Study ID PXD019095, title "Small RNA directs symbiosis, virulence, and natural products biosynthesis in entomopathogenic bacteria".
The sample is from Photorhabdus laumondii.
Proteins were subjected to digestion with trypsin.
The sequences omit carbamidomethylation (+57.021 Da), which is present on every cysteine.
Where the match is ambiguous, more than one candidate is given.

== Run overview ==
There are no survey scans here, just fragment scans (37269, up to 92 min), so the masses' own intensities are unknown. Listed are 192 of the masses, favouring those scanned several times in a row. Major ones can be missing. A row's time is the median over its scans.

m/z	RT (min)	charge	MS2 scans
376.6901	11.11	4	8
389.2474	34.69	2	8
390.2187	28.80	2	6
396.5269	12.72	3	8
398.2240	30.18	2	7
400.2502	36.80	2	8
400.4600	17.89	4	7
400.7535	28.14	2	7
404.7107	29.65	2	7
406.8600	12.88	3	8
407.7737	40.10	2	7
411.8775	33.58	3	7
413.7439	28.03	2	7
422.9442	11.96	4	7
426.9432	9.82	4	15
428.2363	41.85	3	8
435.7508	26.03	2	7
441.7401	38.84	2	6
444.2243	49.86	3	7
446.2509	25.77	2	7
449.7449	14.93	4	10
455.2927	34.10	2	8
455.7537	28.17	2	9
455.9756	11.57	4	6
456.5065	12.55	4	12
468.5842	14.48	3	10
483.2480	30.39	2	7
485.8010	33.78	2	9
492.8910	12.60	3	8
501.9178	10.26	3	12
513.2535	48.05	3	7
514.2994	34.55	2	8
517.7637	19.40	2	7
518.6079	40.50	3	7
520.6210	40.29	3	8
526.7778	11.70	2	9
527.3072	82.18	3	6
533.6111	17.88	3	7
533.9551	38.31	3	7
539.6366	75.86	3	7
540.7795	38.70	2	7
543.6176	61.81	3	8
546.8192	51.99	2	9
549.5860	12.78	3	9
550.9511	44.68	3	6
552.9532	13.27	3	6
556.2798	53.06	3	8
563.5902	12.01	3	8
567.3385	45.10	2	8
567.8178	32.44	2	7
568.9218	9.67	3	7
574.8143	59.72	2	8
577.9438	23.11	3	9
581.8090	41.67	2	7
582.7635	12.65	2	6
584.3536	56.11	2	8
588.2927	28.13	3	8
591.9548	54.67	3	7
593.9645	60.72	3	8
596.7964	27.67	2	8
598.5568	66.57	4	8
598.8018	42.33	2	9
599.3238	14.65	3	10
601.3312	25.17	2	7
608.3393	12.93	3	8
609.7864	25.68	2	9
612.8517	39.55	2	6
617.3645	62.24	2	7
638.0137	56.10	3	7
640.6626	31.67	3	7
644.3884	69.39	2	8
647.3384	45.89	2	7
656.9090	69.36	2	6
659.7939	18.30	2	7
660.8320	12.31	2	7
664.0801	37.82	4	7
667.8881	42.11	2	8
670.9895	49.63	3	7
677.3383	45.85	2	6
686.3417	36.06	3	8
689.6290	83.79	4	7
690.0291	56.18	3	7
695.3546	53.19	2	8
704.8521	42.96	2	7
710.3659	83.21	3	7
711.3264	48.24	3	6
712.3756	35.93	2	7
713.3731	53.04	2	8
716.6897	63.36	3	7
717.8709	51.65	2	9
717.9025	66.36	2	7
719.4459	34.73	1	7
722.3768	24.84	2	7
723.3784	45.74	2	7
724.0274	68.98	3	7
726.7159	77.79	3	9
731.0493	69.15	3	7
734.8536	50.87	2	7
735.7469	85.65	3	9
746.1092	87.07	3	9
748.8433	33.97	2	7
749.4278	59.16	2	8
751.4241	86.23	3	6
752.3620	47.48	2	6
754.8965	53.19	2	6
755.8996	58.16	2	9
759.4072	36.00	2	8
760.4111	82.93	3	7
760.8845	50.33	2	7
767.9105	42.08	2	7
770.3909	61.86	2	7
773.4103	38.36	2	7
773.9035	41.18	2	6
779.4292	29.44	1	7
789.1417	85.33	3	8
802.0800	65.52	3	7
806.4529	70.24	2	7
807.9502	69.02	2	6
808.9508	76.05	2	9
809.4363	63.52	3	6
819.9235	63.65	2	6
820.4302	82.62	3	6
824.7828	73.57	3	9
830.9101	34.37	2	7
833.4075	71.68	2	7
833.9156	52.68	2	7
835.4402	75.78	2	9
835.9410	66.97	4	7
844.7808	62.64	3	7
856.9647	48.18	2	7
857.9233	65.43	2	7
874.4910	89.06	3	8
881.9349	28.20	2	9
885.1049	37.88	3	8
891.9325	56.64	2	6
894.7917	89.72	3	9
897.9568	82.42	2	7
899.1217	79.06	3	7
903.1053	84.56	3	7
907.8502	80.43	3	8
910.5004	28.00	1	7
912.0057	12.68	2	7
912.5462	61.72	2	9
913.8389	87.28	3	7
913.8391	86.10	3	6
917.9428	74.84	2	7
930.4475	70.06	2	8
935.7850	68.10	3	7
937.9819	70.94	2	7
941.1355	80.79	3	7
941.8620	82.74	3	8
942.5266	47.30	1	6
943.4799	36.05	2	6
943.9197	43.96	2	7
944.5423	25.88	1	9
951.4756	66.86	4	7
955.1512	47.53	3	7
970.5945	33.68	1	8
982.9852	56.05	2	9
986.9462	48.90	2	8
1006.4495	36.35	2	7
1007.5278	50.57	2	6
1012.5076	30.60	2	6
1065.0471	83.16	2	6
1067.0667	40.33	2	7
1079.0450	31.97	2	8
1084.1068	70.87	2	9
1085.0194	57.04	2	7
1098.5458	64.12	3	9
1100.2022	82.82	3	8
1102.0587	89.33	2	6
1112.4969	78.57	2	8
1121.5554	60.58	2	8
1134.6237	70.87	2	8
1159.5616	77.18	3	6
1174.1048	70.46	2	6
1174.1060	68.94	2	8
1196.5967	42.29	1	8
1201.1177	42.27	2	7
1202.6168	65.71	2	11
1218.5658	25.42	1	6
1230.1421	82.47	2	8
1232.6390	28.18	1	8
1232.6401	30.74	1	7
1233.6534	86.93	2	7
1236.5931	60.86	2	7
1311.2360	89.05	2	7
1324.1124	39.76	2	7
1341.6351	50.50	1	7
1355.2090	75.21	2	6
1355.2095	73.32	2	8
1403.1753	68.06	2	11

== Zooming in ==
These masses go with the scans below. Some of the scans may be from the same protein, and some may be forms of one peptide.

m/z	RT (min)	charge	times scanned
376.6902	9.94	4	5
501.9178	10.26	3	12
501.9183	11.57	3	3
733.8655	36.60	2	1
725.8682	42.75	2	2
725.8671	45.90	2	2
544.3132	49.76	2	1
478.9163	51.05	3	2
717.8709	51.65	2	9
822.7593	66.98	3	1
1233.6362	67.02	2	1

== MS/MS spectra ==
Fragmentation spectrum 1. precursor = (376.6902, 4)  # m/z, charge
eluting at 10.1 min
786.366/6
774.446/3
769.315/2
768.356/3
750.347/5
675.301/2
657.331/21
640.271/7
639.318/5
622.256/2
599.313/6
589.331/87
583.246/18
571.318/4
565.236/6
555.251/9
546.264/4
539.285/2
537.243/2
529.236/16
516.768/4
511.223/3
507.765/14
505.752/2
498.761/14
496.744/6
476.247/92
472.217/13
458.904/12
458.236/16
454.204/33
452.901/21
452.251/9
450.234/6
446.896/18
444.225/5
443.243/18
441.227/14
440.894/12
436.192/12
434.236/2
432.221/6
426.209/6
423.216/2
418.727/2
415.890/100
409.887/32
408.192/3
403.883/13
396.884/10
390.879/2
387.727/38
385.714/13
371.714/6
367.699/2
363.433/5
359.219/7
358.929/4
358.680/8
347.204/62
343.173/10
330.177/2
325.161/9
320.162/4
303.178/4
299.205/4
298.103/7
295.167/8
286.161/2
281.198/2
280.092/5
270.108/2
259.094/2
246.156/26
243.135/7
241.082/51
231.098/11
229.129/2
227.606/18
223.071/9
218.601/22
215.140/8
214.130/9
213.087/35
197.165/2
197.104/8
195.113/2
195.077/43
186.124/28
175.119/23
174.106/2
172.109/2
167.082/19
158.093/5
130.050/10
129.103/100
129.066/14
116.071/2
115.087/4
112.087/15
Best hit: EEGREEGKLETAR
Est. probability: 0.99
Peak identities: [(112.087, "R-NH3 immonium"), (158.093, "y1-NH3"), (174.106, "y3²⁺"), (175.119, "y1"), (186.124, "internal GK"), (214.130, "internal GR"), (215.140, "internal LE-CO"), (227.606, "b4-H2O²⁺"), (229.129, "y2-NH3"), (231.098, "a2"), (241.082, "b2-H2O"), (243.135, "internal LE"), (246.156, "y2"), (259.094, "b2"), (286.161, "y5-H2O²⁺"), (295.167, "y5²⁺"), (298.103, "b3-H2O"), (299.205, "internal GKL"), (325.161, "internal EGR-H2O"), (330.177, "y3-NH3"), (343.173, "internal EGR"), (347.204, "y3"), (359.219, "y6²⁺"), (387.727, "y7²⁺"), (396.884, "y10³⁺"), (415.890, "y11³⁺"), (443.243, "y8-H2O²⁺"), (444.225, "a4"), (452.251, "y8²⁺"), (454.204, "b4-H2O"), (458.236, "y4-H2O"), (458.904, "y12³⁺"), (472.217, "b4"), (476.247, "y4"), (505.752, "b9-H2O²⁺"), (507.765, "y9-H2O²⁺"), (516.768, "y9²⁺"), (571.318, "y5-H2O"), (583.246, "b5-H2O"), (589.331, "y5"), (769.315, "b7-H2O"), (774.446, "y7")]

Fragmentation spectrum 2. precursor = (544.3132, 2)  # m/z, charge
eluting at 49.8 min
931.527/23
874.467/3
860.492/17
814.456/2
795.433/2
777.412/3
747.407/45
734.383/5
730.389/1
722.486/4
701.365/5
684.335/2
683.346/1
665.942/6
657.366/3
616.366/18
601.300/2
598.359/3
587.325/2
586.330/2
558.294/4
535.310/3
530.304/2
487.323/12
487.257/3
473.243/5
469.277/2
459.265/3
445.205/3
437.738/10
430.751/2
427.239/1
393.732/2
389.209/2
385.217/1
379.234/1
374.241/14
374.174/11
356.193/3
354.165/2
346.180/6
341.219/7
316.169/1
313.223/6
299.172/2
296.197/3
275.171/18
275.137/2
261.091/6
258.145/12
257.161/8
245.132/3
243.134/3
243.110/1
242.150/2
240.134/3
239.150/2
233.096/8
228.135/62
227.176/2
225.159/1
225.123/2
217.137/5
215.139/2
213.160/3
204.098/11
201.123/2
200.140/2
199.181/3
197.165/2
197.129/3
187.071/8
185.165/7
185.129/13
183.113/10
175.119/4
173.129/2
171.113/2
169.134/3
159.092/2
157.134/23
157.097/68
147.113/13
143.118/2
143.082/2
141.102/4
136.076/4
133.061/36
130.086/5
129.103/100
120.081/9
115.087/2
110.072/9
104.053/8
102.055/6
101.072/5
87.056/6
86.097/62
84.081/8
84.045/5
Best hit: GVALMELVQK
Est. probability: 0.99
Peak identities: [(84.045, "E-H2O immonium"), (84.081, "K-NH3 immonium"), (86.097, "L/I immonium"), (101.072, "Q immonium"), (102.055, "E immonium"), (104.053, "M immonium"), (129.103, "a2"), (130.086, "y1-NH3"), (143.118, "internal VA-CO"), (147.113, "y1"), (157.097, "b2"), (157.134, "internal AL-CO"), (171.113, "internal VA"), (185.129, "internal AL"), (185.165, "internal LV-CO"), (200.140, "a3"), (213.160, "internal LV"), (215.139, "internal EL-CO"), (217.137, "internal LM-CO"), (225.123, "internal EL-H2O"), (228.135, "b3"), (233.096, "internal ME-CO"), (243.134, "internal EL"), (245.132, "internal LM"), (257.161, "y2-H2O"), (258.145, "y2-NH3"), (261.091, "internal ME"), (275.171, "y2"), (313.223, "a4"), (316.169, "internal ALM"), (341.219, "b4"), (374.174, "internal LME"), (374.241, "y3"), (430.751, "y7²⁺"), (445.205, "internal ALME"), (473.243, "internal MELV"), (487.257, "internal LMEL"), (487.323, "y4"), (535.310, "p-H2O²⁺"), (598.359, "y5-H2O"), (601.300, "b6"), (616.366, "y5"), (747.407, "y6"), (860.492, "y7"), (931.527, "y8")]

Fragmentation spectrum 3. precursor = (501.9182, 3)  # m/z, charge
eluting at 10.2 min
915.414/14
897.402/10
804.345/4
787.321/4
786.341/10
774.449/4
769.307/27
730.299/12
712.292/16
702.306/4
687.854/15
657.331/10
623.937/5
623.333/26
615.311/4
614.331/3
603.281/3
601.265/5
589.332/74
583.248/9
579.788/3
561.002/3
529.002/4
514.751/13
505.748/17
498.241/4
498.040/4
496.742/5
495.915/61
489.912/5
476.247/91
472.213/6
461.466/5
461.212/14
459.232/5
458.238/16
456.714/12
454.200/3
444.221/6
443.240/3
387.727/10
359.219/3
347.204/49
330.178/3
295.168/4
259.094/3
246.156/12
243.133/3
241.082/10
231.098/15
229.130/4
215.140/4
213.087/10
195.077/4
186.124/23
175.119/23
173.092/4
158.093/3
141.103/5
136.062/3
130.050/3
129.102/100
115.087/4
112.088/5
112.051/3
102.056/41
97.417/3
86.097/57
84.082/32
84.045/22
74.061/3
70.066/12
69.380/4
The same neutral mass as scan 1, in a different charge state and at about the same time. The peaks in common include scan 1's y2, y3, y4, y5, y5²⁺, y6²⁺, y7 and y7²⁺.
Best hit: EEGREEGKLETAR
Est. probability: 0.99
Peak identities: [(74.061, "T immonium"), (84.045, "E-H2O immonium"), (84.082, "K-NH3 immonium"), (86.097, "L/I immonium"), (102.056, "a1"), (112.088, "R-NH3 immonium"), (158.093, "y1-NH3"), (173.092, "internal TA"), (175.119, "y1"), (186.124, "internal GK"), (215.140, "internal LE-CO"), (229.130, "y2-NH3"), (231.098, "a2"), (241.082, "b2-H2O"), (243.133, "internal LE"), (246.156, "y2"), (259.094, "b2"), (295.168, "y5²⁺"), (330.178, "y3-NH3"), (347.204, "y3"), (359.219, "y6²⁺"), (387.727, "y7²⁺"), (443.240, "y8-H2O²⁺"), (444.221, "a4"), (454.200, "b4-H2O"), (458.238, "y4-H2O"), (472.213, "b4"), (476.247, "y4"), (495.915, "p-H2O³⁺"), (505.748, "b9-H2O²⁺"), (514.751, "b9²⁺"), (583.248, "b5-H2O"), (589.332, "y5"), (601.265, "b5"), (614.331, "y11-H2O²⁺"), (623.333, "y11²⁺"), (687.854, "y12²⁺"), (702.306, "a6"), (712.292, "b6-H2O"), (730.299, "b6"), (769.307, "b7-H2O"), (774.449, "y7"), (787.321, "b7"), (897.402, "b8-H2O"), (915.414, "b8")]

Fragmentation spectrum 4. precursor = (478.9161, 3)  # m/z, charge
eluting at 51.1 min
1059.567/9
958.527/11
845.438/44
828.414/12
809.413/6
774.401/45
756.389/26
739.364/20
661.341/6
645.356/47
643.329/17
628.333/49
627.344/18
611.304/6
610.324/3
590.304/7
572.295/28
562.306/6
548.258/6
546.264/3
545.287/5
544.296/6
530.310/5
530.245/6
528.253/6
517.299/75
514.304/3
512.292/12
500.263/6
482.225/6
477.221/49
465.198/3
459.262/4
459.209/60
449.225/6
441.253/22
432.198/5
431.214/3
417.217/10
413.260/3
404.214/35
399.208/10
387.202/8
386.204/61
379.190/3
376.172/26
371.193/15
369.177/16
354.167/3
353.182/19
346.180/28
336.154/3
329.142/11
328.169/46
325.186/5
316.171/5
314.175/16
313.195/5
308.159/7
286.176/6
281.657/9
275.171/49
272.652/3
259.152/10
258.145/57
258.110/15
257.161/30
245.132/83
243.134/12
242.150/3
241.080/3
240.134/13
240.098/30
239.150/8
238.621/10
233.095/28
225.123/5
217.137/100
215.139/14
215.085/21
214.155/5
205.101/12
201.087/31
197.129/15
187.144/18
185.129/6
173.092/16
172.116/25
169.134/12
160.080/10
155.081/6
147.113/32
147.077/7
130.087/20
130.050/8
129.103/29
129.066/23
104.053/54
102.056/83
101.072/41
Best hit: MLMTIAEQLEQK
Est. probability: 0.99
Peak identities: [(101.072, "Q immonium"), (102.056, "E immonium"), (104.053, "M immonium"), (129.103, "y1-H2O"), (130.087, "y1-NH3"), (147.113, "y1"), (173.092, "internal AE-CO"), (185.129, "internal IA"), (187.144, "internal TI-CO"), (197.129, "internal TI-H2O"), (201.087, "internal AE"), (205.101, "internal MT-CO"), (214.155, "internal QL-CO"), (215.085, "internal MT-H2O"), (215.139, "internal TI"), (217.137, "a2"), (225.123, "internal LE-H2O"), (233.095, "internal MT"), (240.098, "internal EQ-H2O"), (242.150, "internal QL"), (243.134, "internal LE"), (245.132, "b2"), (257.161, "y2-H2O"), (258.110, "internal EQ"), (258.145, "y2-NH3"), (259.152, "y4²⁺"), (275.171, "y2"), (286.176, "internal TIA"), (314.175, "y5-H2O²⁺"), (328.169, "internal LMT-H2O"), (329.142, "internal AEQ"), (346.180, "internal LMT"), (353.182, "internal EQL-H2O"), (371.193, "internal EQL"), (376.172, "b3"), (379.190, "y6-NH3²⁺"), (386.204, "y3-H2O"), (387.202, "y3-H2O isotope"), (404.214, "y3"), (417.217, "internal MTIA"), (449.225, "a4"), (459.209, "b4-H2O"), (459.262, "internal LMTI"), (477.221, "b4"), (517.299, "y4"), (562.306, "a5"), (572.295, "b5-H2O"), (590.304, "b5"), (627.344, "y5-H2O"), (628.333, "y5-NH3"), (643.329, "b6-H2O"), (645.356, "y5"), (661.341, "b6"), (756.389, "y6-H2O"), (774.401, "y6"), (828.414, "y7-NH3"), (845.438, "y7"), (958.527, "y8"), (1059.567, "y9")]

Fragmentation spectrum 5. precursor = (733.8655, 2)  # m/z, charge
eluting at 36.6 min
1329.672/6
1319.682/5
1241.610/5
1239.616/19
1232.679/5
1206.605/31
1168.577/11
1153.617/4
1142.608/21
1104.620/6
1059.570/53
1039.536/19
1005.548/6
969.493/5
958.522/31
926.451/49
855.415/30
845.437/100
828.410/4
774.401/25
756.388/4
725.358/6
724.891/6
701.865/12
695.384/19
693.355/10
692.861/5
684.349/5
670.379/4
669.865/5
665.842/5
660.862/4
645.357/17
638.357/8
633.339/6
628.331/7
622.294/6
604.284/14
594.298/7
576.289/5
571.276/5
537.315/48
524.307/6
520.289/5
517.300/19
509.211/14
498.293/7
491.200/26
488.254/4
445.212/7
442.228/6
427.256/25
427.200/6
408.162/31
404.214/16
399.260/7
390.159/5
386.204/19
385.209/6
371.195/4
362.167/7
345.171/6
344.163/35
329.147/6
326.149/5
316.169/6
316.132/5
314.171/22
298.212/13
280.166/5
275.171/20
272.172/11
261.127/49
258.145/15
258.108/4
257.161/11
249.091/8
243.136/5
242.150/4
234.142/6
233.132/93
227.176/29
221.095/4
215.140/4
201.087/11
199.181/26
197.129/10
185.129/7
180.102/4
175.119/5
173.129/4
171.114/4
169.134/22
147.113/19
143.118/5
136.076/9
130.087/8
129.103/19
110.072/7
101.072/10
Against scan 4, the neutral mass is about 31.99 Da heavier. The peaks in common include scan 4's y2, y3, y4, y5, y6, y7, y8 and y9. Moved by the same mass: scan 4's b3 to 408.162, b4 to 509.211, b5 to 622.294.
Best hit: M(+15.99)LM(+15.99)TIAEQLEQK
Est. probability: 0.99
Peak identities: [(101.072, "Q immonium"), (129.103, "y1-H2O"), (130.087, "y1-NH3"), (147.113, "y1"), (185.129, "internal IA"), (197.129, "b2-CH4SO"), (201.087, "internal AE"), (215.140, "internal TI"), (221.095, "internal M(+15.99)T-CO"), (233.132, "a2"), (242.150, "internal QL"), (243.136, "internal LE"), (249.091, "internal M(+15.99)T"), (257.161, "y2-H2O"), (258.108, "internal EQ"), (258.145, "y2-NH3"), (261.127, "b2"), (275.171, "y2"), (314.171, "internal IAE"), (329.147, "internal AEQ"), (344.163, "b3-CH4SO"), (345.171, "b3-CH4SO isotope"), (371.195, "internal EQL"), (386.204, "y3-H2O"), (404.214, "y3"), (408.162, "b3"), (442.228, "internal IAEQ"), (445.212, "b4-CH4SO"), (491.200, "b4-H2O"), (509.211, "b4"), (517.300, "y4"), (594.298, "a5"), (604.284, "b5-H2O"), (622.294, "b5"), (628.331, "y5-NH3"), (645.357, "y5"), (701.865, "p-CH4SO²⁺"), (725.358, "p-NH3²⁺"), (756.388, "y6-H2O"), (774.401, "y6"), (828.410, "y7-NH3"), (845.437, "y7"), (958.522, "y8"), (1059.570, "y9"), (1142.608, "y10-CH4SO"), (1206.605, "y10"), (1319.682, "y11")]

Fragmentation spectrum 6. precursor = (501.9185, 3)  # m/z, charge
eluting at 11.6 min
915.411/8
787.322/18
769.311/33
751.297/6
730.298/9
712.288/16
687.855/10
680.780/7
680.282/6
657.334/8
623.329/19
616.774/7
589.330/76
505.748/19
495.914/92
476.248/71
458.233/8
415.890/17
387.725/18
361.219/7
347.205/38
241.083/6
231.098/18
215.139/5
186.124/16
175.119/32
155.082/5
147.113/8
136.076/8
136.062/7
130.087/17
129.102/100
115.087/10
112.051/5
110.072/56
Same precursor as scan 3. The peaks in common include scan 3's b8, y1, y3, y4, y5, y7²⁺, y11²⁺ and y12²⁺.
Best hit: EEGREEGKLETAR
Est. probability: 0.99
Peak identities: [(175.119, "y1"), (186.124, "internal GK"), (231.098, "a2"), (241.083, "b2-H2O"), (347.205, "y3"), (387.725, "y7²⁺"), (415.890, "y11³⁺"), (458.233, "y4-H2O"), (476.248, "y4"), (495.914, "p-H2O³⁺"), (505.748, "b9-H2O²⁺"), (589.330, "y5"), (623.329, "y11²⁺"), (687.855, "y12²⁺"), (712.288, "b6-H2O"), (730.298, "b6"), (769.311, "b7-H2O"), (787.322, "b7"), (915.411, "b8")]

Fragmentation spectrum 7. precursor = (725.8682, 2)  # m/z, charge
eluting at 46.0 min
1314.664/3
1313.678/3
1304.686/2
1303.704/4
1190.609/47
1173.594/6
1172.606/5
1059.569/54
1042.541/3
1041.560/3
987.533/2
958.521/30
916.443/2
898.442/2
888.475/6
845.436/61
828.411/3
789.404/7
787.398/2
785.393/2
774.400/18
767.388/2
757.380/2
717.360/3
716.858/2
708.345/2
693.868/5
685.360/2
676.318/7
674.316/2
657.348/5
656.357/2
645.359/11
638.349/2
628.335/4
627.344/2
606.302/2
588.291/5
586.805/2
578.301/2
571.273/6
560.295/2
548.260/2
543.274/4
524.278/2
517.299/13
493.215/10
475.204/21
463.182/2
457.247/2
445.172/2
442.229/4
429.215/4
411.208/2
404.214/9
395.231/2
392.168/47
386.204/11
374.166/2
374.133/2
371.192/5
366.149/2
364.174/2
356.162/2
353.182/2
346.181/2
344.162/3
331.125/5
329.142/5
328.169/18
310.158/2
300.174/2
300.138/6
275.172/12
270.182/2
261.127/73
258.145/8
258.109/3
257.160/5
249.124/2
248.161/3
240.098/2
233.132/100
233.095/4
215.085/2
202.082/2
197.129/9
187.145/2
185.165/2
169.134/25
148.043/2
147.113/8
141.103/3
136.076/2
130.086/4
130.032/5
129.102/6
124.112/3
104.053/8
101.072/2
Relative to scan 5, this peptide measures about 15.99 Da lighter. Shared peaks include scan 5's y2, y3, y4, y5, y6, y7, y8 and y9. Shifted by that mass: that scan's b3 to 392.168, b4 to 493.215, b5 to 606.302, y10 to 1190.609, y11 to 1303.704.
Best hit: M(+15.99)LMTIAEQLEQK
Est. probability: 0.99
Peak identities: [(101.072, "Q immonium"), (104.053, "M immonium"), (129.102, "y1-H2O"), (130.086, "y1-NH3"), (147.113, "y1"), (197.129, "b2-CH4SO"), (215.085, "internal MT-H2O"), (233.095, "internal MT"), (233.132, "a2"), (240.098, "internal EQ-H2O"), (257.160, "y2-H2O"), (258.109, "internal EQ"), (258.145, "y2-NH3"), (261.127, "b2"), (275.172, "y2"), (328.169, "b3-CH4SO"), (329.142, "internal AEQ"), (346.181, "internal LMT"), (353.182, "internal EQL-H2O"), (364.174, "a3"), (371.192, "internal EQL"), (386.204, "y3-H2O"), (392.168, "b3"), (404.214, "y3"), (429.215, "b4-CH4SO"), (442.229, "internal IAEQ"), (475.204, "b4-H2O"), (493.215, "b4"), (517.299, "y4"), (578.301, "a5"), (586.805, "y10-H2O²⁺"), (588.291, "b5-H2O"), (606.302, "b5"), (627.344, "y5-H2O"), (628.335, "y5-NH3"), (645.359, "y5"), (693.868, "p-CH4SO²⁺"), (716.858, "p-H2O²⁺"), (717.360, "p-NH3²⁺"), (757.380, "y6-NH3"), (774.400, "y6"), (828.411, "y7-NH3"), (845.436, "y7"), (958.521, "y8"), (1041.560, "y9-H2O"), (1042.541, "y9-NH3"), (1059.569, "y9"), (1172.606, "y10-H2O"), (1173.594, "y10-NH3"), (1190.609, "y10"), (1303.704, "y11"), (1304.686, "y11 isotope")]

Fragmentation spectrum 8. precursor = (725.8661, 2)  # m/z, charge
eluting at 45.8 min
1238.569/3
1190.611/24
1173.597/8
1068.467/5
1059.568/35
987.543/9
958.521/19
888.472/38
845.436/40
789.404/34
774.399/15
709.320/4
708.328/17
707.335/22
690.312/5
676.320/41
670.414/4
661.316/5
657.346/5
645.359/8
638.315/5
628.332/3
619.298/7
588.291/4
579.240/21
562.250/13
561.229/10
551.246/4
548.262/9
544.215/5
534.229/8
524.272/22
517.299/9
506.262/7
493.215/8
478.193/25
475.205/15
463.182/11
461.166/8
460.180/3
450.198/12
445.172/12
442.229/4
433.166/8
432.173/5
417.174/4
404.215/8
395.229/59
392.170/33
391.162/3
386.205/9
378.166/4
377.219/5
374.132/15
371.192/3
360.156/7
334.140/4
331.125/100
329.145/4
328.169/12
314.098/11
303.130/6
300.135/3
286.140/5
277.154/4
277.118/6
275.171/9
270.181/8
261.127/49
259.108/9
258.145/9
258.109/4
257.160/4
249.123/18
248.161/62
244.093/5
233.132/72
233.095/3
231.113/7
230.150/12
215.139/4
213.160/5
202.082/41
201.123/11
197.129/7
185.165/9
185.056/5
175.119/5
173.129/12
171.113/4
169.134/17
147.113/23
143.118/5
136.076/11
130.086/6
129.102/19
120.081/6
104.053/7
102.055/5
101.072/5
The same precursor as scan 7 and at about the same time. Recurring here: scan 7's y3, y4, y5, y6, y7, y8, y9 and y10.
Best hit: M(+15.99)LMTIAEQLEQK
Est. probability: 0.99
Peak identities: [(101.072, "Q immonium"), (102.055, "E immonium"), (104.053, "M immonium"), (129.102, "y1-H2O"), (130.086, "y1-NH3"), (147.113, "y1"), (197.129, "b2-CH4SO"), (233.132, "a2"), (257.160, "y2-H2O"), (258.145, "y2-NH3"), (261.127, "b2"), (275.171, "y2"), (328.169, "b3-CH4SO"), (329.145, "internal AEQ"), (371.192, "internal EQL"), (386.205, "y3-H2O"), (392.170, "b3"), (404.215, "y3"), (442.229, "internal IAEQ"), (475.205, "b4-H2O"), (493.215, "b4"), (517.299, "y4"), (588.291, "b5-H2O"), (628.332, "y5-NH3"), (645.359, "y5"), (774.399, "y6"), (845.436, "y7"), (958.521, "y8"), (1059.568, "y9"), (1190.611, "y10")]

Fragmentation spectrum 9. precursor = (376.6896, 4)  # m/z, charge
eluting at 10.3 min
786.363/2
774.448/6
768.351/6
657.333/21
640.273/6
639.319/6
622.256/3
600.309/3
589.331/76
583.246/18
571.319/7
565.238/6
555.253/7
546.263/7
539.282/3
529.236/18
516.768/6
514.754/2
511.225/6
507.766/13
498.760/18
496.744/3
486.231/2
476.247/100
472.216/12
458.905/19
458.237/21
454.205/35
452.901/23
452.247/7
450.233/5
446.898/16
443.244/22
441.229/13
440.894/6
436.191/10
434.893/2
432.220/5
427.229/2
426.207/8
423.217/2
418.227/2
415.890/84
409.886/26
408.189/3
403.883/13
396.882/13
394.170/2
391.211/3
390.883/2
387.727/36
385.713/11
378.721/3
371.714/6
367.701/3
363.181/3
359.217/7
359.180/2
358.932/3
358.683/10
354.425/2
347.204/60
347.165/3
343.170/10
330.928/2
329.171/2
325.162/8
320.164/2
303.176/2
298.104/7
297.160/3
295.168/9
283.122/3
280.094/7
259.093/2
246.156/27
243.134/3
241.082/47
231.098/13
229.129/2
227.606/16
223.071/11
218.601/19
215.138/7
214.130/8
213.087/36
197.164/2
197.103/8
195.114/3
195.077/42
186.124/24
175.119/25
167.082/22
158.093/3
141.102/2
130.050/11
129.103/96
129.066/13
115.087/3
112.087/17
Same precursor as scan 1 and at about the same time. Shared peaks include scan 1's y6²⁺, y7, y7²⁺, y8²⁺, y9²⁺, y10³⁺, y11³⁺ and y12³⁺.
Best hit: EEGREEGKLETAR
Est. probability: 0.99
Peak identities: [(112.087, "R-NH3 immonium"), (158.093, "y1-NH3"), (175.119, "y1"), (186.124, "internal GK"), (214.130, "internal GR"), (215.138, "internal LE-CO"), (227.606, "b4-H2O²⁺"), (229.129, "y2-NH3"), (231.098, "a2"), (241.082, "b2-H2O"), (243.134, "internal LE"), (246.156, "y2"), (259.093, "b2"), (295.168, "y5²⁺"), (298.104, "b3-H2O"), (325.162, "internal EGR-H2O"), (343.170, "internal EGR"), (347.204, "y3"), (359.217, "y6²⁺"), (378.721, "y7-H2O²⁺"), (387.727, "y7²⁺"), (396.882, "y10³⁺"), (415.890, "y11³⁺"), (443.244, "y8-H2O²⁺"), (452.247, "y8²⁺"), (454.205, "b4-H2O"), (458.237, "y4-H2O"), (458.905, "y12³⁺"), (472.216, "b4"), (476.247, "y4"), (507.766, "y9-H2O²⁺"), (514.754, "b9²⁺"), (516.768, "y9²⁺"), (571.319, "y5-H2O"), (583.246, "b5-H2O"), (589.331, "y5"), (774.448, "y7")]

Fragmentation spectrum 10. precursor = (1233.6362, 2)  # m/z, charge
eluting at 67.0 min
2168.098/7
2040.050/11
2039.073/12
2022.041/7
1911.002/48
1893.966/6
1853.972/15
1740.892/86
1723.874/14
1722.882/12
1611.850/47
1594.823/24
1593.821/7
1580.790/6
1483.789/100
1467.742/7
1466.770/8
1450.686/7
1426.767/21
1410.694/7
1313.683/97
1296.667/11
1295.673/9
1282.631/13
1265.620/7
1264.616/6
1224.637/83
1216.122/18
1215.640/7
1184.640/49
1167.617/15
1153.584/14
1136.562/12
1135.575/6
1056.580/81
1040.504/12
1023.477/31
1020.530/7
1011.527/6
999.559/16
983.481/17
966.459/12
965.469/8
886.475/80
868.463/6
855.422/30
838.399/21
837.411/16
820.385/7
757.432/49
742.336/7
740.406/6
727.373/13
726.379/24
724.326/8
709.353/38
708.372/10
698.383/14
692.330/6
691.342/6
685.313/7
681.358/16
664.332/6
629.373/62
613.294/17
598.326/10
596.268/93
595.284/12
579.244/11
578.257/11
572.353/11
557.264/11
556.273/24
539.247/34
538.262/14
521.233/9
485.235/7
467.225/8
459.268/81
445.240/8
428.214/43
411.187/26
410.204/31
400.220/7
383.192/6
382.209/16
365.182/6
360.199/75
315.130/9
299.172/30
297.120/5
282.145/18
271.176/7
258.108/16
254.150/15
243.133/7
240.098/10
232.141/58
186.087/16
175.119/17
Best hit: QGIEQGIEQGIEQGIEQGIVQGR
Est. probability: 0.99
Peak identities: [(175.119, "y1"), (186.087, "b2"), (232.141, "y2"), (240.098, "internal EQ-H2O"), (243.133, "internal IE"), (258.108, "internal EQ"), (271.176, "a3"), (282.145, "b3-NH3"), (297.120, "internal EQG-H2O"), (299.172, "b3"), (315.130, "internal EQG"), (360.199, "y3"), (400.220, "a4"), (410.204, "b4-H2O"), (411.187, "b4-NH3"), (428.214, "b4"), (459.268, "y4"), (538.262, "b5-H2O"), (539.247, "b5-NH3"), (556.273, "b5"), (572.353, "y5"), (595.284, "b6-H2O"), (596.268, "b6-NH3"), (613.294, "b6"), (629.373, "y6"), (698.383, "a7"), (708.372, "b7-H2O"), (709.353, "b7-NH3"), (726.379, "b7"), (727.373, "b7 isotope"), (740.406, "y7-NH3"), (757.432, "y7"), (837.411, "b8-H2O"), (838.399, "b8-NH3"), (855.422, "b8"), (868.463, "y8-H2O"), (886.475, "y8"), (965.469, "b9-H2O"), (966.459, "b9-NH3"), (983.481, "b9"), (999.559, "y9"), (1011.527, "y19-NH3²⁺"), (1023.477, "b10-NH3"), (1040.504, "b10"), (1056.580, "y10"), (1135.575, "b11-H2O"), (1136.562, "b11-NH3"), (1153.584, "b11"), (1167.617, "y11-NH3"), (1184.640, "y11"), (1224.637, "p-H2O²⁺"), (1264.616, "b12-H2O"), (1265.620, "b12-H2O isotope"), (1282.631, "b12"), (1295.673, "y12-H2O"), (1296.667, "y12-NH3"), (1313.683, "y12"), (1410.694, "b13"), (1426.767, "y13"), (1450.686, "b14-NH3"), (1466.770, "y14-NH3"), (1483.789, "y14"), (1580.790, "b15"), (1594.823, "y15-NH3"), (1611.850, "y15"), (1722.882, "y16-H2O"), (1723.874, "y16-NH3"), (1740.892, "y16"), (1853.972, "y17"), (1893.966, "y18-NH3"), (1911.002, "y18"), (2022.041, "y19-NH3"), (2168.098, "y20")]

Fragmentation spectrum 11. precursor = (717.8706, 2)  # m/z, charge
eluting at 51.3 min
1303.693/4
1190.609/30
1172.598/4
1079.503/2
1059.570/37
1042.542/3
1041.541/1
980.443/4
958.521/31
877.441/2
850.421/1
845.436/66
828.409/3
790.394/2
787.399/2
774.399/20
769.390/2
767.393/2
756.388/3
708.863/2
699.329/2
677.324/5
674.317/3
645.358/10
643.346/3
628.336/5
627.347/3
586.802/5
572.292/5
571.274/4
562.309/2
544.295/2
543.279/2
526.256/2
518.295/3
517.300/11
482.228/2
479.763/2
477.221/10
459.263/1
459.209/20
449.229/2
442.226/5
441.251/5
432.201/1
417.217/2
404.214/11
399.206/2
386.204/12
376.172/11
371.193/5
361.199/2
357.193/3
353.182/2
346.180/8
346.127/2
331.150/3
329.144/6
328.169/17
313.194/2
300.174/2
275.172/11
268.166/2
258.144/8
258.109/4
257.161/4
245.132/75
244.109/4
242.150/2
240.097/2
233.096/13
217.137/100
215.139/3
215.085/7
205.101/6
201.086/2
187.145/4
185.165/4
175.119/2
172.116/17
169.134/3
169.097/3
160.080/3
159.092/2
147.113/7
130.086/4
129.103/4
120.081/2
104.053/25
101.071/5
Same neutral mass as scan 4, in a different charge state and at about the same time. Recurring here: that scan's y2, y3, y4, y5, y6, y7, y8 and y9.
Best hit: MLMTIAEQLEQK
Est. probability: 0.99
Peak identities: [(101.071, "Q immonium"), (104.053, "M immonium"), (129.103, "y1-H2O"), (130.086, "y1-NH3"), (147.113, "y1"), (187.145, "internal TI-CO"), (201.086, "internal AE"), (205.101, "internal MT-CO"), (215.085, "internal MT-H2O"), (215.139, "internal TI"), (217.137, "a2"), (233.096, "internal MT"), (240.097, "internal EQ-H2O"), (242.150, "internal QL"), (245.132, "b2"), (257.161, "y2-H2O"), (258.109, "internal EQ"), (258.144, "y2-NH3"), (275.172, "y2"), (328.169, "internal LMT-H2O"), (329.144, "internal AEQ"), (346.180, "internal LMT"), (353.182, "internal EQL-H2O"), (371.193, "internal EQL"), (376.172, "b3"), (386.204, "y3-H2O"), (404.214, "y3"), (417.217, "internal MTIA"), (442.226, "internal IAEQ"), (449.229, "a4"), (459.209, "b4-H2O"), (459.263, "internal LMTI"), (477.221, "b4"), (479.763, "y8²⁺"), (517.300, "y4"), (518.295, "y4 isotope"), (572.292, "b5-H2O"), (586.802, "y10-H2O²⁺"), (627.347, "y5-H2O"), (628.336, "y5-NH3"), (645.358, "y5"), (708.863, "p-H2O²⁺"), (756.388, "y6-H2O"), (774.399, "y6"), (828.409, "y7-NH3"), (845.436, "y7"), (958.521, "y8"), (1042.542, "y9-NH3"), (1059.570, "y9"), (1172.598, "y10-H2O"), (1190.609, "y10"), (1303.693, "y11")]

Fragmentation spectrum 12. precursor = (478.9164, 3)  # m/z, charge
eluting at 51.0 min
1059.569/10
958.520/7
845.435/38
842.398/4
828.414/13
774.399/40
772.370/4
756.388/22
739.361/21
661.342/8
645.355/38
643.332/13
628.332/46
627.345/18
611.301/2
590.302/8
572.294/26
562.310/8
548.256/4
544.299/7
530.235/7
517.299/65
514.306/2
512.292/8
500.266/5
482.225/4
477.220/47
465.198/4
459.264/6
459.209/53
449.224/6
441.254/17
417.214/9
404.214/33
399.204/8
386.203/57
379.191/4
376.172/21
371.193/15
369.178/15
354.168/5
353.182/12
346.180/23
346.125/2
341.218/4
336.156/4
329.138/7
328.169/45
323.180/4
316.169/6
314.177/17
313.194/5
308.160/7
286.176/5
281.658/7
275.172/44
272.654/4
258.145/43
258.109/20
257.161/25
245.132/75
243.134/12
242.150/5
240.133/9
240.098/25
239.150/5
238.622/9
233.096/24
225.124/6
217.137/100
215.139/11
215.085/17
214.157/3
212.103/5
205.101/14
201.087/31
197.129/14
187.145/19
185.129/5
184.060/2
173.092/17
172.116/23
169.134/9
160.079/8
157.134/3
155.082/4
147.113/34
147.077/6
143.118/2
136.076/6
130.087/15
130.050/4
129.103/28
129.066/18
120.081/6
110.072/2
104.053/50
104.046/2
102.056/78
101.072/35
The same neutral mass as scan 11, at another charge and at about the same time. Recurring here: that scan's y2, y3, y4, y5, y6, y7, y8 and y9.
Best hit: MLMTIAEQLEQK
Est. probability: 0.99
Peak identities: [(101.072, "Q immonium"), (102.056, "E immonium"), (104.053, "M immonium"), (129.103, "y1-H2O"), (130.087, "y1-NH3"), (147.113, "y1"), (157.134, "internal IA-CO"), (173.092, "internal AE-CO"), (185.129, "internal IA"), (187.145, "internal TI-CO"), (197.129, "internal TI-H2O"), (201.087, "internal AE"), (205.101, "internal MT-CO"), (214.157, "internal QL-CO"), (215.085, "internal MT-H2O"), (215.139, "internal TI"), (217.137, "a2"), (225.124, "internal LE-H2O"), (233.096, "internal MT"), (240.098, "internal EQ-H2O"), (242.150, "internal QL"), (243.134, "internal LE"), (245.132, "b2"), (257.161, "y2-H2O"), (258.109, "internal EQ"), (258.145, "y2-NH3"), (275.172, "y2"), (286.176, "internal TIA"), (314.177, "y5-H2O²⁺"), (323.180, "y5²⁺"), (328.169, "internal LMT-H2O"), (346.180, "internal LMT"), (353.182, "internal EQL-H2O"), (371.193, "internal EQL"), (376.172, "b3"), (379.191, "y6-NH3²⁺"), (386.203, "y3-H2O"), (404.214, "y3"), (417.214, "internal MTIA"), (449.224, "a4"), (459.209, "b4-H2O"), (459.264, "internal LMTI"), (477.220, "b4"), (517.299, "y4"), (562.310, "a5"), (572.294, "b5-H2O"), (590.302, "b5"), (627.345, "y5-H2O"), (628.332, "y5-NH3"), (643.332, "b6-H2O"), (645.355, "y5"), (661.342, "b6"), (756.388, "y6-H2O"), (772.370, "b7-H2O"), (774.399, "y6"), (828.414, "y7-NH3"), (845.435, "y7"), (958.520, "y8"), (1059.569, "y9")]

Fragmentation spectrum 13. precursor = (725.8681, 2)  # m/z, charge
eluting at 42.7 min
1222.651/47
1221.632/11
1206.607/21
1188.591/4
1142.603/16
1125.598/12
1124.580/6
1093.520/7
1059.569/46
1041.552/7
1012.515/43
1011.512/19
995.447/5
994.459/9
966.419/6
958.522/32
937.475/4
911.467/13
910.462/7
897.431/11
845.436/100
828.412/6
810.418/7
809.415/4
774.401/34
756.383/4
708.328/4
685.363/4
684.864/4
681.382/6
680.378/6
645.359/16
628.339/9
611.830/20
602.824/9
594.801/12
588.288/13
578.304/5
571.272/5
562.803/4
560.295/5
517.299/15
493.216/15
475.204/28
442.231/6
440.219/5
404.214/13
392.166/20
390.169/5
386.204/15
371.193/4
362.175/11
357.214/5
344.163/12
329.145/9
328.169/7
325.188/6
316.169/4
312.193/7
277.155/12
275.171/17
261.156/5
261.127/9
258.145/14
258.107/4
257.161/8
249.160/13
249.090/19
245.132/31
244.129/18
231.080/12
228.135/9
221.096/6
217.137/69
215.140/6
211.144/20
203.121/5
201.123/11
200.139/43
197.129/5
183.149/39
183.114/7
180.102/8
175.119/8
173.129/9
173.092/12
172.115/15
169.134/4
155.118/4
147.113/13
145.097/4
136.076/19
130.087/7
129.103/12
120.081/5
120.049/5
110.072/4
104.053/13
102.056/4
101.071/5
Same precursor as scan 7, but 3 min earlier. A modification may sit on another residue here, which would move the fragments between the two sites. Shared peaks include scan 7's y2, y3, y4, y5, y6, y7, y8 and y9.
Best hit: MLM(+15.99)TIAEQLEQK
Est. probability: 0.99
Peak identities: [(101.071, "Q immonium"), (102.056, "E immonium"), (104.053, "M immonium"), (129.103, "y1-H2O"), (130.087, "y1-NH3"), (147.113, "y1"), (197.129, "internal TI-H2O"), (215.140, "internal TI"), (217.137, "a2"), (221.096, "internal M(+15.99)T-CO"), (231.080, "internal M(+15.99)T-H2O"), (245.132, "b2"), (249.090, "internal M(+15.99)T"), (257.161, "y2-H2O"), (258.107, "internal EQ"), (258.145, "y2-NH3"), (261.127, "internal LM(+15.99)"), (275.171, "y2"), (328.169, "b3-CH4SO"), (329.145, "internal AEQ"), (344.163, "internal LM(+15.99)T-H2O"), (362.175, "internal LM(+15.99)T"), (371.193, "internal EQL"), (386.204, "y3-H2O"), (392.166, "b3"), (404.214, "y3"), (442.231, "internal IAEQ"), (475.204, "b4-H2O"), (493.216, "b4"), (517.299, "y4"), (588.288, "b5-H2O"), (594.801, "y10-H2O²⁺"), (645.359, "y5"), (756.383, "y6-H2O"), (774.401, "y6"), (828.412, "y7-NH3"), (845.436, "y7"), (958.522, "y8"), (1041.552, "y9-H2O"), (1059.569, "y9"), (1142.603, "y10-CH4SO"), (1188.591, "y10-H2O"), (1206.607, "y10")]
Probably mixed in: NLPITTETLYQR (2+, m/z 724.89): y1 175.119, b2 228.135, b3 325.188, y5 680.378, y6 809.415, y7 910.462, y8 1011.512, y9 1124.580

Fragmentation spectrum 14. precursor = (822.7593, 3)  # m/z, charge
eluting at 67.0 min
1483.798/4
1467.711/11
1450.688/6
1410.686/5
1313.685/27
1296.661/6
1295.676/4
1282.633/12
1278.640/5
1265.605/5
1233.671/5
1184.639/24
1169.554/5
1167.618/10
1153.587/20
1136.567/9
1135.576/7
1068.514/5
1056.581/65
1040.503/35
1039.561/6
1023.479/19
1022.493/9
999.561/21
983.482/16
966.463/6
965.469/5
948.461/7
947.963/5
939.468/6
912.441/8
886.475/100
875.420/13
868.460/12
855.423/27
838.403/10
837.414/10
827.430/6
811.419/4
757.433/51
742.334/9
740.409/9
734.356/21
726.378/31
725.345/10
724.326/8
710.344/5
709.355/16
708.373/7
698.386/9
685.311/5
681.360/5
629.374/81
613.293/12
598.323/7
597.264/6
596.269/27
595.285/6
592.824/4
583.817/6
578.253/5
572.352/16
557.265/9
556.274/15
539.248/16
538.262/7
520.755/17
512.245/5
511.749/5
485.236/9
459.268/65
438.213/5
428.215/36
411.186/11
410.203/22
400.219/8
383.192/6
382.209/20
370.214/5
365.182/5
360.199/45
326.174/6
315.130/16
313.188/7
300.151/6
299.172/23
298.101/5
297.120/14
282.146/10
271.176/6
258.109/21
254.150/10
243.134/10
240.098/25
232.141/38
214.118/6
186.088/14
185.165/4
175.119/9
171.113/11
Same neutral mass as scan 10, at another charge and at about the same time. The peaks in common include that scan's y6, y7, y8, y9, y10, y11, y12 and y14.
Best hit: QGIEQGIEQGIEQGIEQGIVQGR
Est. probability: 0.99
Peak identities: [(171.113, "internal GI"), (175.119, "y1"), (186.088, "b2"), (232.141, "y2"), (240.098, "internal EQ-H2O"), (243.134, "internal IE"), (258.109, "internal EQ"), (271.176, "a3"), (282.146, "b3-NH3"), (297.120, "internal EQG-H2O"), (299.172, "b3"), (300.151, "internal GIE"), (315.130, "internal EQG"), (360.199, "y3"), (400.219, "a4"), (410.203, "b4-H2O"), (411.186, "b4-NH3"), (428.215, "b4"), (459.268, "y4"), (538.262, "b5-H2O"), (539.248, "b5-NH3"), (556.274, "b5"), (572.352, "y5"), (583.817, "y11-H2O²⁺"), (592.824, "y11²⁺"), (595.285, "b6-H2O"), (596.269, "b6-NH3"), (597.264, "b6-NH3 isotope"), (613.293, "b6"), (629.374, "y6"), (698.386, "a7"), (708.373, "b7-H2O"), (709.355, "b7-NH3"), (726.378, "b7"), (740.409, "y7-NH3"), (757.433, "y7"), (827.430, "a8"), (837.414, "b8-H2O"), (838.403, "b8-NH3"), (855.423, "b8"), (868.460, "y8-H2O"), (886.475, "y8"), (965.469, "b9-H2O"), (966.463, "b9-NH3"), (983.482, "b9"), (999.561, "y9"), (1022.493, "b10-H2O"), (1023.479, "b10-NH3"), (1039.561, "y10-NH3"), (1040.503, "b10"), (1056.581, "y10"), (1135.576, "b11-H2O"), (1136.567, "b11-NH3"), (1153.587, "b11"), (1167.618, "y11-NH3"), (1184.639, "y11"), (1265.605, "b12-NH3"), (1282.633, "b12"), (1295.676, "y12-H2O"), (1296.661, "y12-NH3"), (1313.685, "y12"), (1410.686, "b13"), (1450.688, "b14-NH3"), (1467.711, "b14"), (1483.798, "y14")]

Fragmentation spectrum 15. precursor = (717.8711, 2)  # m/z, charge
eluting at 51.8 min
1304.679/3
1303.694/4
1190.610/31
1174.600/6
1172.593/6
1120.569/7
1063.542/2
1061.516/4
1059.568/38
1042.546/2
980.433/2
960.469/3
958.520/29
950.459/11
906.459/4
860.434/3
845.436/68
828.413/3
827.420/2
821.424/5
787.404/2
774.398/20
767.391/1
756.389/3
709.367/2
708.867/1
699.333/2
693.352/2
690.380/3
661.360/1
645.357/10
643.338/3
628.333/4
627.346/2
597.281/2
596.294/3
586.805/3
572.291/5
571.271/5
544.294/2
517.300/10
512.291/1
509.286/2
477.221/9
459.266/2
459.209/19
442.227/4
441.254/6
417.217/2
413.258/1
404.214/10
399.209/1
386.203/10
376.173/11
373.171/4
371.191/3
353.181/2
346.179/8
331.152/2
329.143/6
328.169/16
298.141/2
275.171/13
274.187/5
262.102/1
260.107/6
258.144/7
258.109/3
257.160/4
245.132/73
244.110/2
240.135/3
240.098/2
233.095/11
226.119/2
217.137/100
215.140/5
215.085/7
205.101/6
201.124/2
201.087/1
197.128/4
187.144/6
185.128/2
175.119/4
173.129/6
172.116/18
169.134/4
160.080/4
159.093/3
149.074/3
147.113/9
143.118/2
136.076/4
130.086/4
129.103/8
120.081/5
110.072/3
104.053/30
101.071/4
The same neutral mass as scan 12, at another charge. Recurring here: that scan's y2, y3, y4, y5, y6, y7, y8 and y9.
Best hit: MLMTIAEQLEQK
Est. probability: 0.99
Peak identities: [(101.071, "Q immonium"), (104.053, "M immonium"), (129.103, "y1-H2O"), (130.086, "y1-NH3"), (147.113, "y1"), (185.128, "internal IA"), (187.144, "internal TI-CO"), (197.128, "internal TI-H2O"), (201.087, "internal AE"), (205.101, "internal MT-CO"), (215.085, "internal MT-H2O"), (215.140, "internal TI"), (217.137, "a2"), (233.095, "internal MT"), (240.098, "internal EQ-H2O"), (245.132, "b2"), (257.160, "y2-H2O"), (258.109, "internal EQ"), (258.144, "y2-NH3"), (275.171, "y2"), (328.169, "internal LMT-H2O"), (329.143, "internal AEQ"), (346.179, "internal LMT"), (353.181, "internal EQL-H2O"), (371.191, "internal EQL"), (376.173, "b3"), (386.203, "y3-H2O"), (404.214, "y3"), (417.217, "internal MTIA"), (442.227, "internal IAEQ"), (459.209, "b4-H2O"), (459.266, "internal LMTI"), (477.221, "b4"), (517.300, "y4"), (572.291, "b5-H2O"), (586.805, "y10-H2O²⁺"), (627.346, "y5-H2O"), (628.333, "y5-NH3"), (645.357, "y5"), (708.867, "p-H2O²⁺"), (709.367, "p-H2O²⁺ isotope"), (756.389, "y6-H2O"), (774.398, "y6"), (827.420, "y7-H2O"), (828.413, "y7-NH3"), (845.436, "y7"), (958.520, "y8"), (1042.546, "y9-NH3"), (1059.568, "y9"), (1172.593, "y10-H2O"), (1190.610, "y10"), (1303.694, "y11"), (1304.679, "y11 isotope")]

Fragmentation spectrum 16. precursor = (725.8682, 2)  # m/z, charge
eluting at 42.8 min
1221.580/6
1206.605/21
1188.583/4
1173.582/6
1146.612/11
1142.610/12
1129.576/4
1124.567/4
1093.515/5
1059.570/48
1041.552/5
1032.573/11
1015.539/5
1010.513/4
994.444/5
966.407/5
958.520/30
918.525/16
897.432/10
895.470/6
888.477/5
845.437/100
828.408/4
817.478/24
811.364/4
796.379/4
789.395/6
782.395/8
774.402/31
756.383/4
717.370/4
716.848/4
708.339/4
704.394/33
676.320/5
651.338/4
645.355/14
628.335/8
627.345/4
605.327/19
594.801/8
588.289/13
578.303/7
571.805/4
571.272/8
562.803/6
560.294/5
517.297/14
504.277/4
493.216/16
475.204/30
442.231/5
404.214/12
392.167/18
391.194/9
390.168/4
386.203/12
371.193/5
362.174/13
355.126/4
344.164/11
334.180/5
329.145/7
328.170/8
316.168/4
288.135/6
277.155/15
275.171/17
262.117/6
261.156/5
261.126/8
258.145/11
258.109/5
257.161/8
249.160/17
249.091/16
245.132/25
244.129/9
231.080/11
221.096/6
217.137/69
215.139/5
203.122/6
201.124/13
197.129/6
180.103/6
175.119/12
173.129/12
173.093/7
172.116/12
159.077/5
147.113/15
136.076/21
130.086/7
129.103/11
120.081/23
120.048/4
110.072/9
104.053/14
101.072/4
Same precursor as scan 7, but 3 min earlier. A modification may sit on another residue here, which would move the fragments between the two sites. Shared peaks include that scan's y2, y3, y4, y5, y6, y7, y8 and y9.
Best hit: MLM(+15.99)TIAEQLEQK
Est. probability: 0.98
Peak identities: [(101.072, "Q immonium"), (104.053, "M immonium"), (129.103, "y1-H2O"), (130.086, "y1-NH3"), (147.113, "y1"), (197.129, "internal TI-H2O"), (215.139, "internal TI"), (217.137, "a2"), (221.096, "internal M(+15.99)T-CO"), (231.080, "internal M(+15.99)T-H2O"), (245.132, "b2"), (249.091, "internal M(+15.99)T"), (257.161, "y2-H2O"), (258.109, "internal EQ"), (258.145, "y2-NH3"), (261.126, "internal LM(+15.99)"), (275.171, "y2"), (328.170, "b3-CH4SO"), (329.145, "internal AEQ"), (344.164, "internal LM(+15.99)T-H2O"), (362.174, "internal LM(+15.99)T"), (371.193, "internal EQL"), (386.203, "y3-H2O"), (392.167, "b3"), (404.214, "y3"), (442.231, "internal IAEQ"), (475.204, "b4-H2O"), (493.216, "b4"), (517.297, "y4"), (588.289, "b5-H2O"), (594.801, "y10-H2O²⁺"), (627.345, "y5-H2O"), (628.335, "y5-NH3"), (645.355, "y5"), (651.338, "y11-H2O²⁺"), (756.383, "y6-H2O"), (774.402, "y6"), (828.408, "y7-NH3"), (845.437, "y7"), (958.520, "y8"), (1041.552, "y9-H2O"), (1059.570, "y9"), (1142.610, "y10-CH4SO"), (1188.583, "y10-H2O"), (1206.605, "y10")]

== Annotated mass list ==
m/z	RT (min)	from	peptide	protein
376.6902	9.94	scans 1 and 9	EEGREEGKLETAR	a variant or close relative of Rpn family recombination-promoting nuclease/putative transposase (A0A6L9JGC1)
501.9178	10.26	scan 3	EEGREEGKLETAR	a variant or close relative of Rpn family recombination-promoting nuclease/putative transposase (A0A6L9JGC1)
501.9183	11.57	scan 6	EEGREEGKLETAR	a variant or close relative of Rpn family recombination-promoting nuclease/putative transposase (A0A6L9JGC1)
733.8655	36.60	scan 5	M(+15.99)LM(+15.99)TIAEQLEQK	Rpn family recombination-promoting nuclease/putative transposase (A0A6L9JGC1)
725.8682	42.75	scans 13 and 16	MLM(+15.99)TIAEQLEQK	Rpn family recombination-promoting nuclease/putative transposase (A0A6L9JGC1)
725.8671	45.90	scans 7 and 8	M(+15.99)LMTIAEQLEQK	Rpn family recombination-promoting nuclease/putative transposase (A0A6L9JGC1)
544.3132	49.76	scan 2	GVALMELVQK	Rpn family recombination-promoting nuclease/putative transposase (A0A6L9JGC1)
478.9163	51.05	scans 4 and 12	MLMTIAEQLEQK	Rpn family recombination-promoting nuclease/putative transposase (A0A6L9JGC1)
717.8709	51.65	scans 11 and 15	MLMTIAEQLEQK	Rpn family recombination-promoting nuclease/putative transposase (A0A6L9JGC1)
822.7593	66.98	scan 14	QGIEQGIEQGIEQGIEQGIVQGR	a variant or close relative of Rpn family recombination-promoting nuclease/putative transposase (A0A6L9JGC1)
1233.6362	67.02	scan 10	QGIEQGIEQGIEQGIEQGIVQGR	a variant or close relative of Rpn family recombination-promoting nuclease/putative transposase (A0A6L9JGC1)

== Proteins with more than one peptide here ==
- Scans 1, 2, 3, 4, 5, 6, 7, 8, 9, 10, 11, 12, 13, 14, 15 and 16: 4 peptides of Rpn family recombination-promoting nuclease/putative transposase (GPY51_05565, A0A6L9JGC1) or of its close relatives.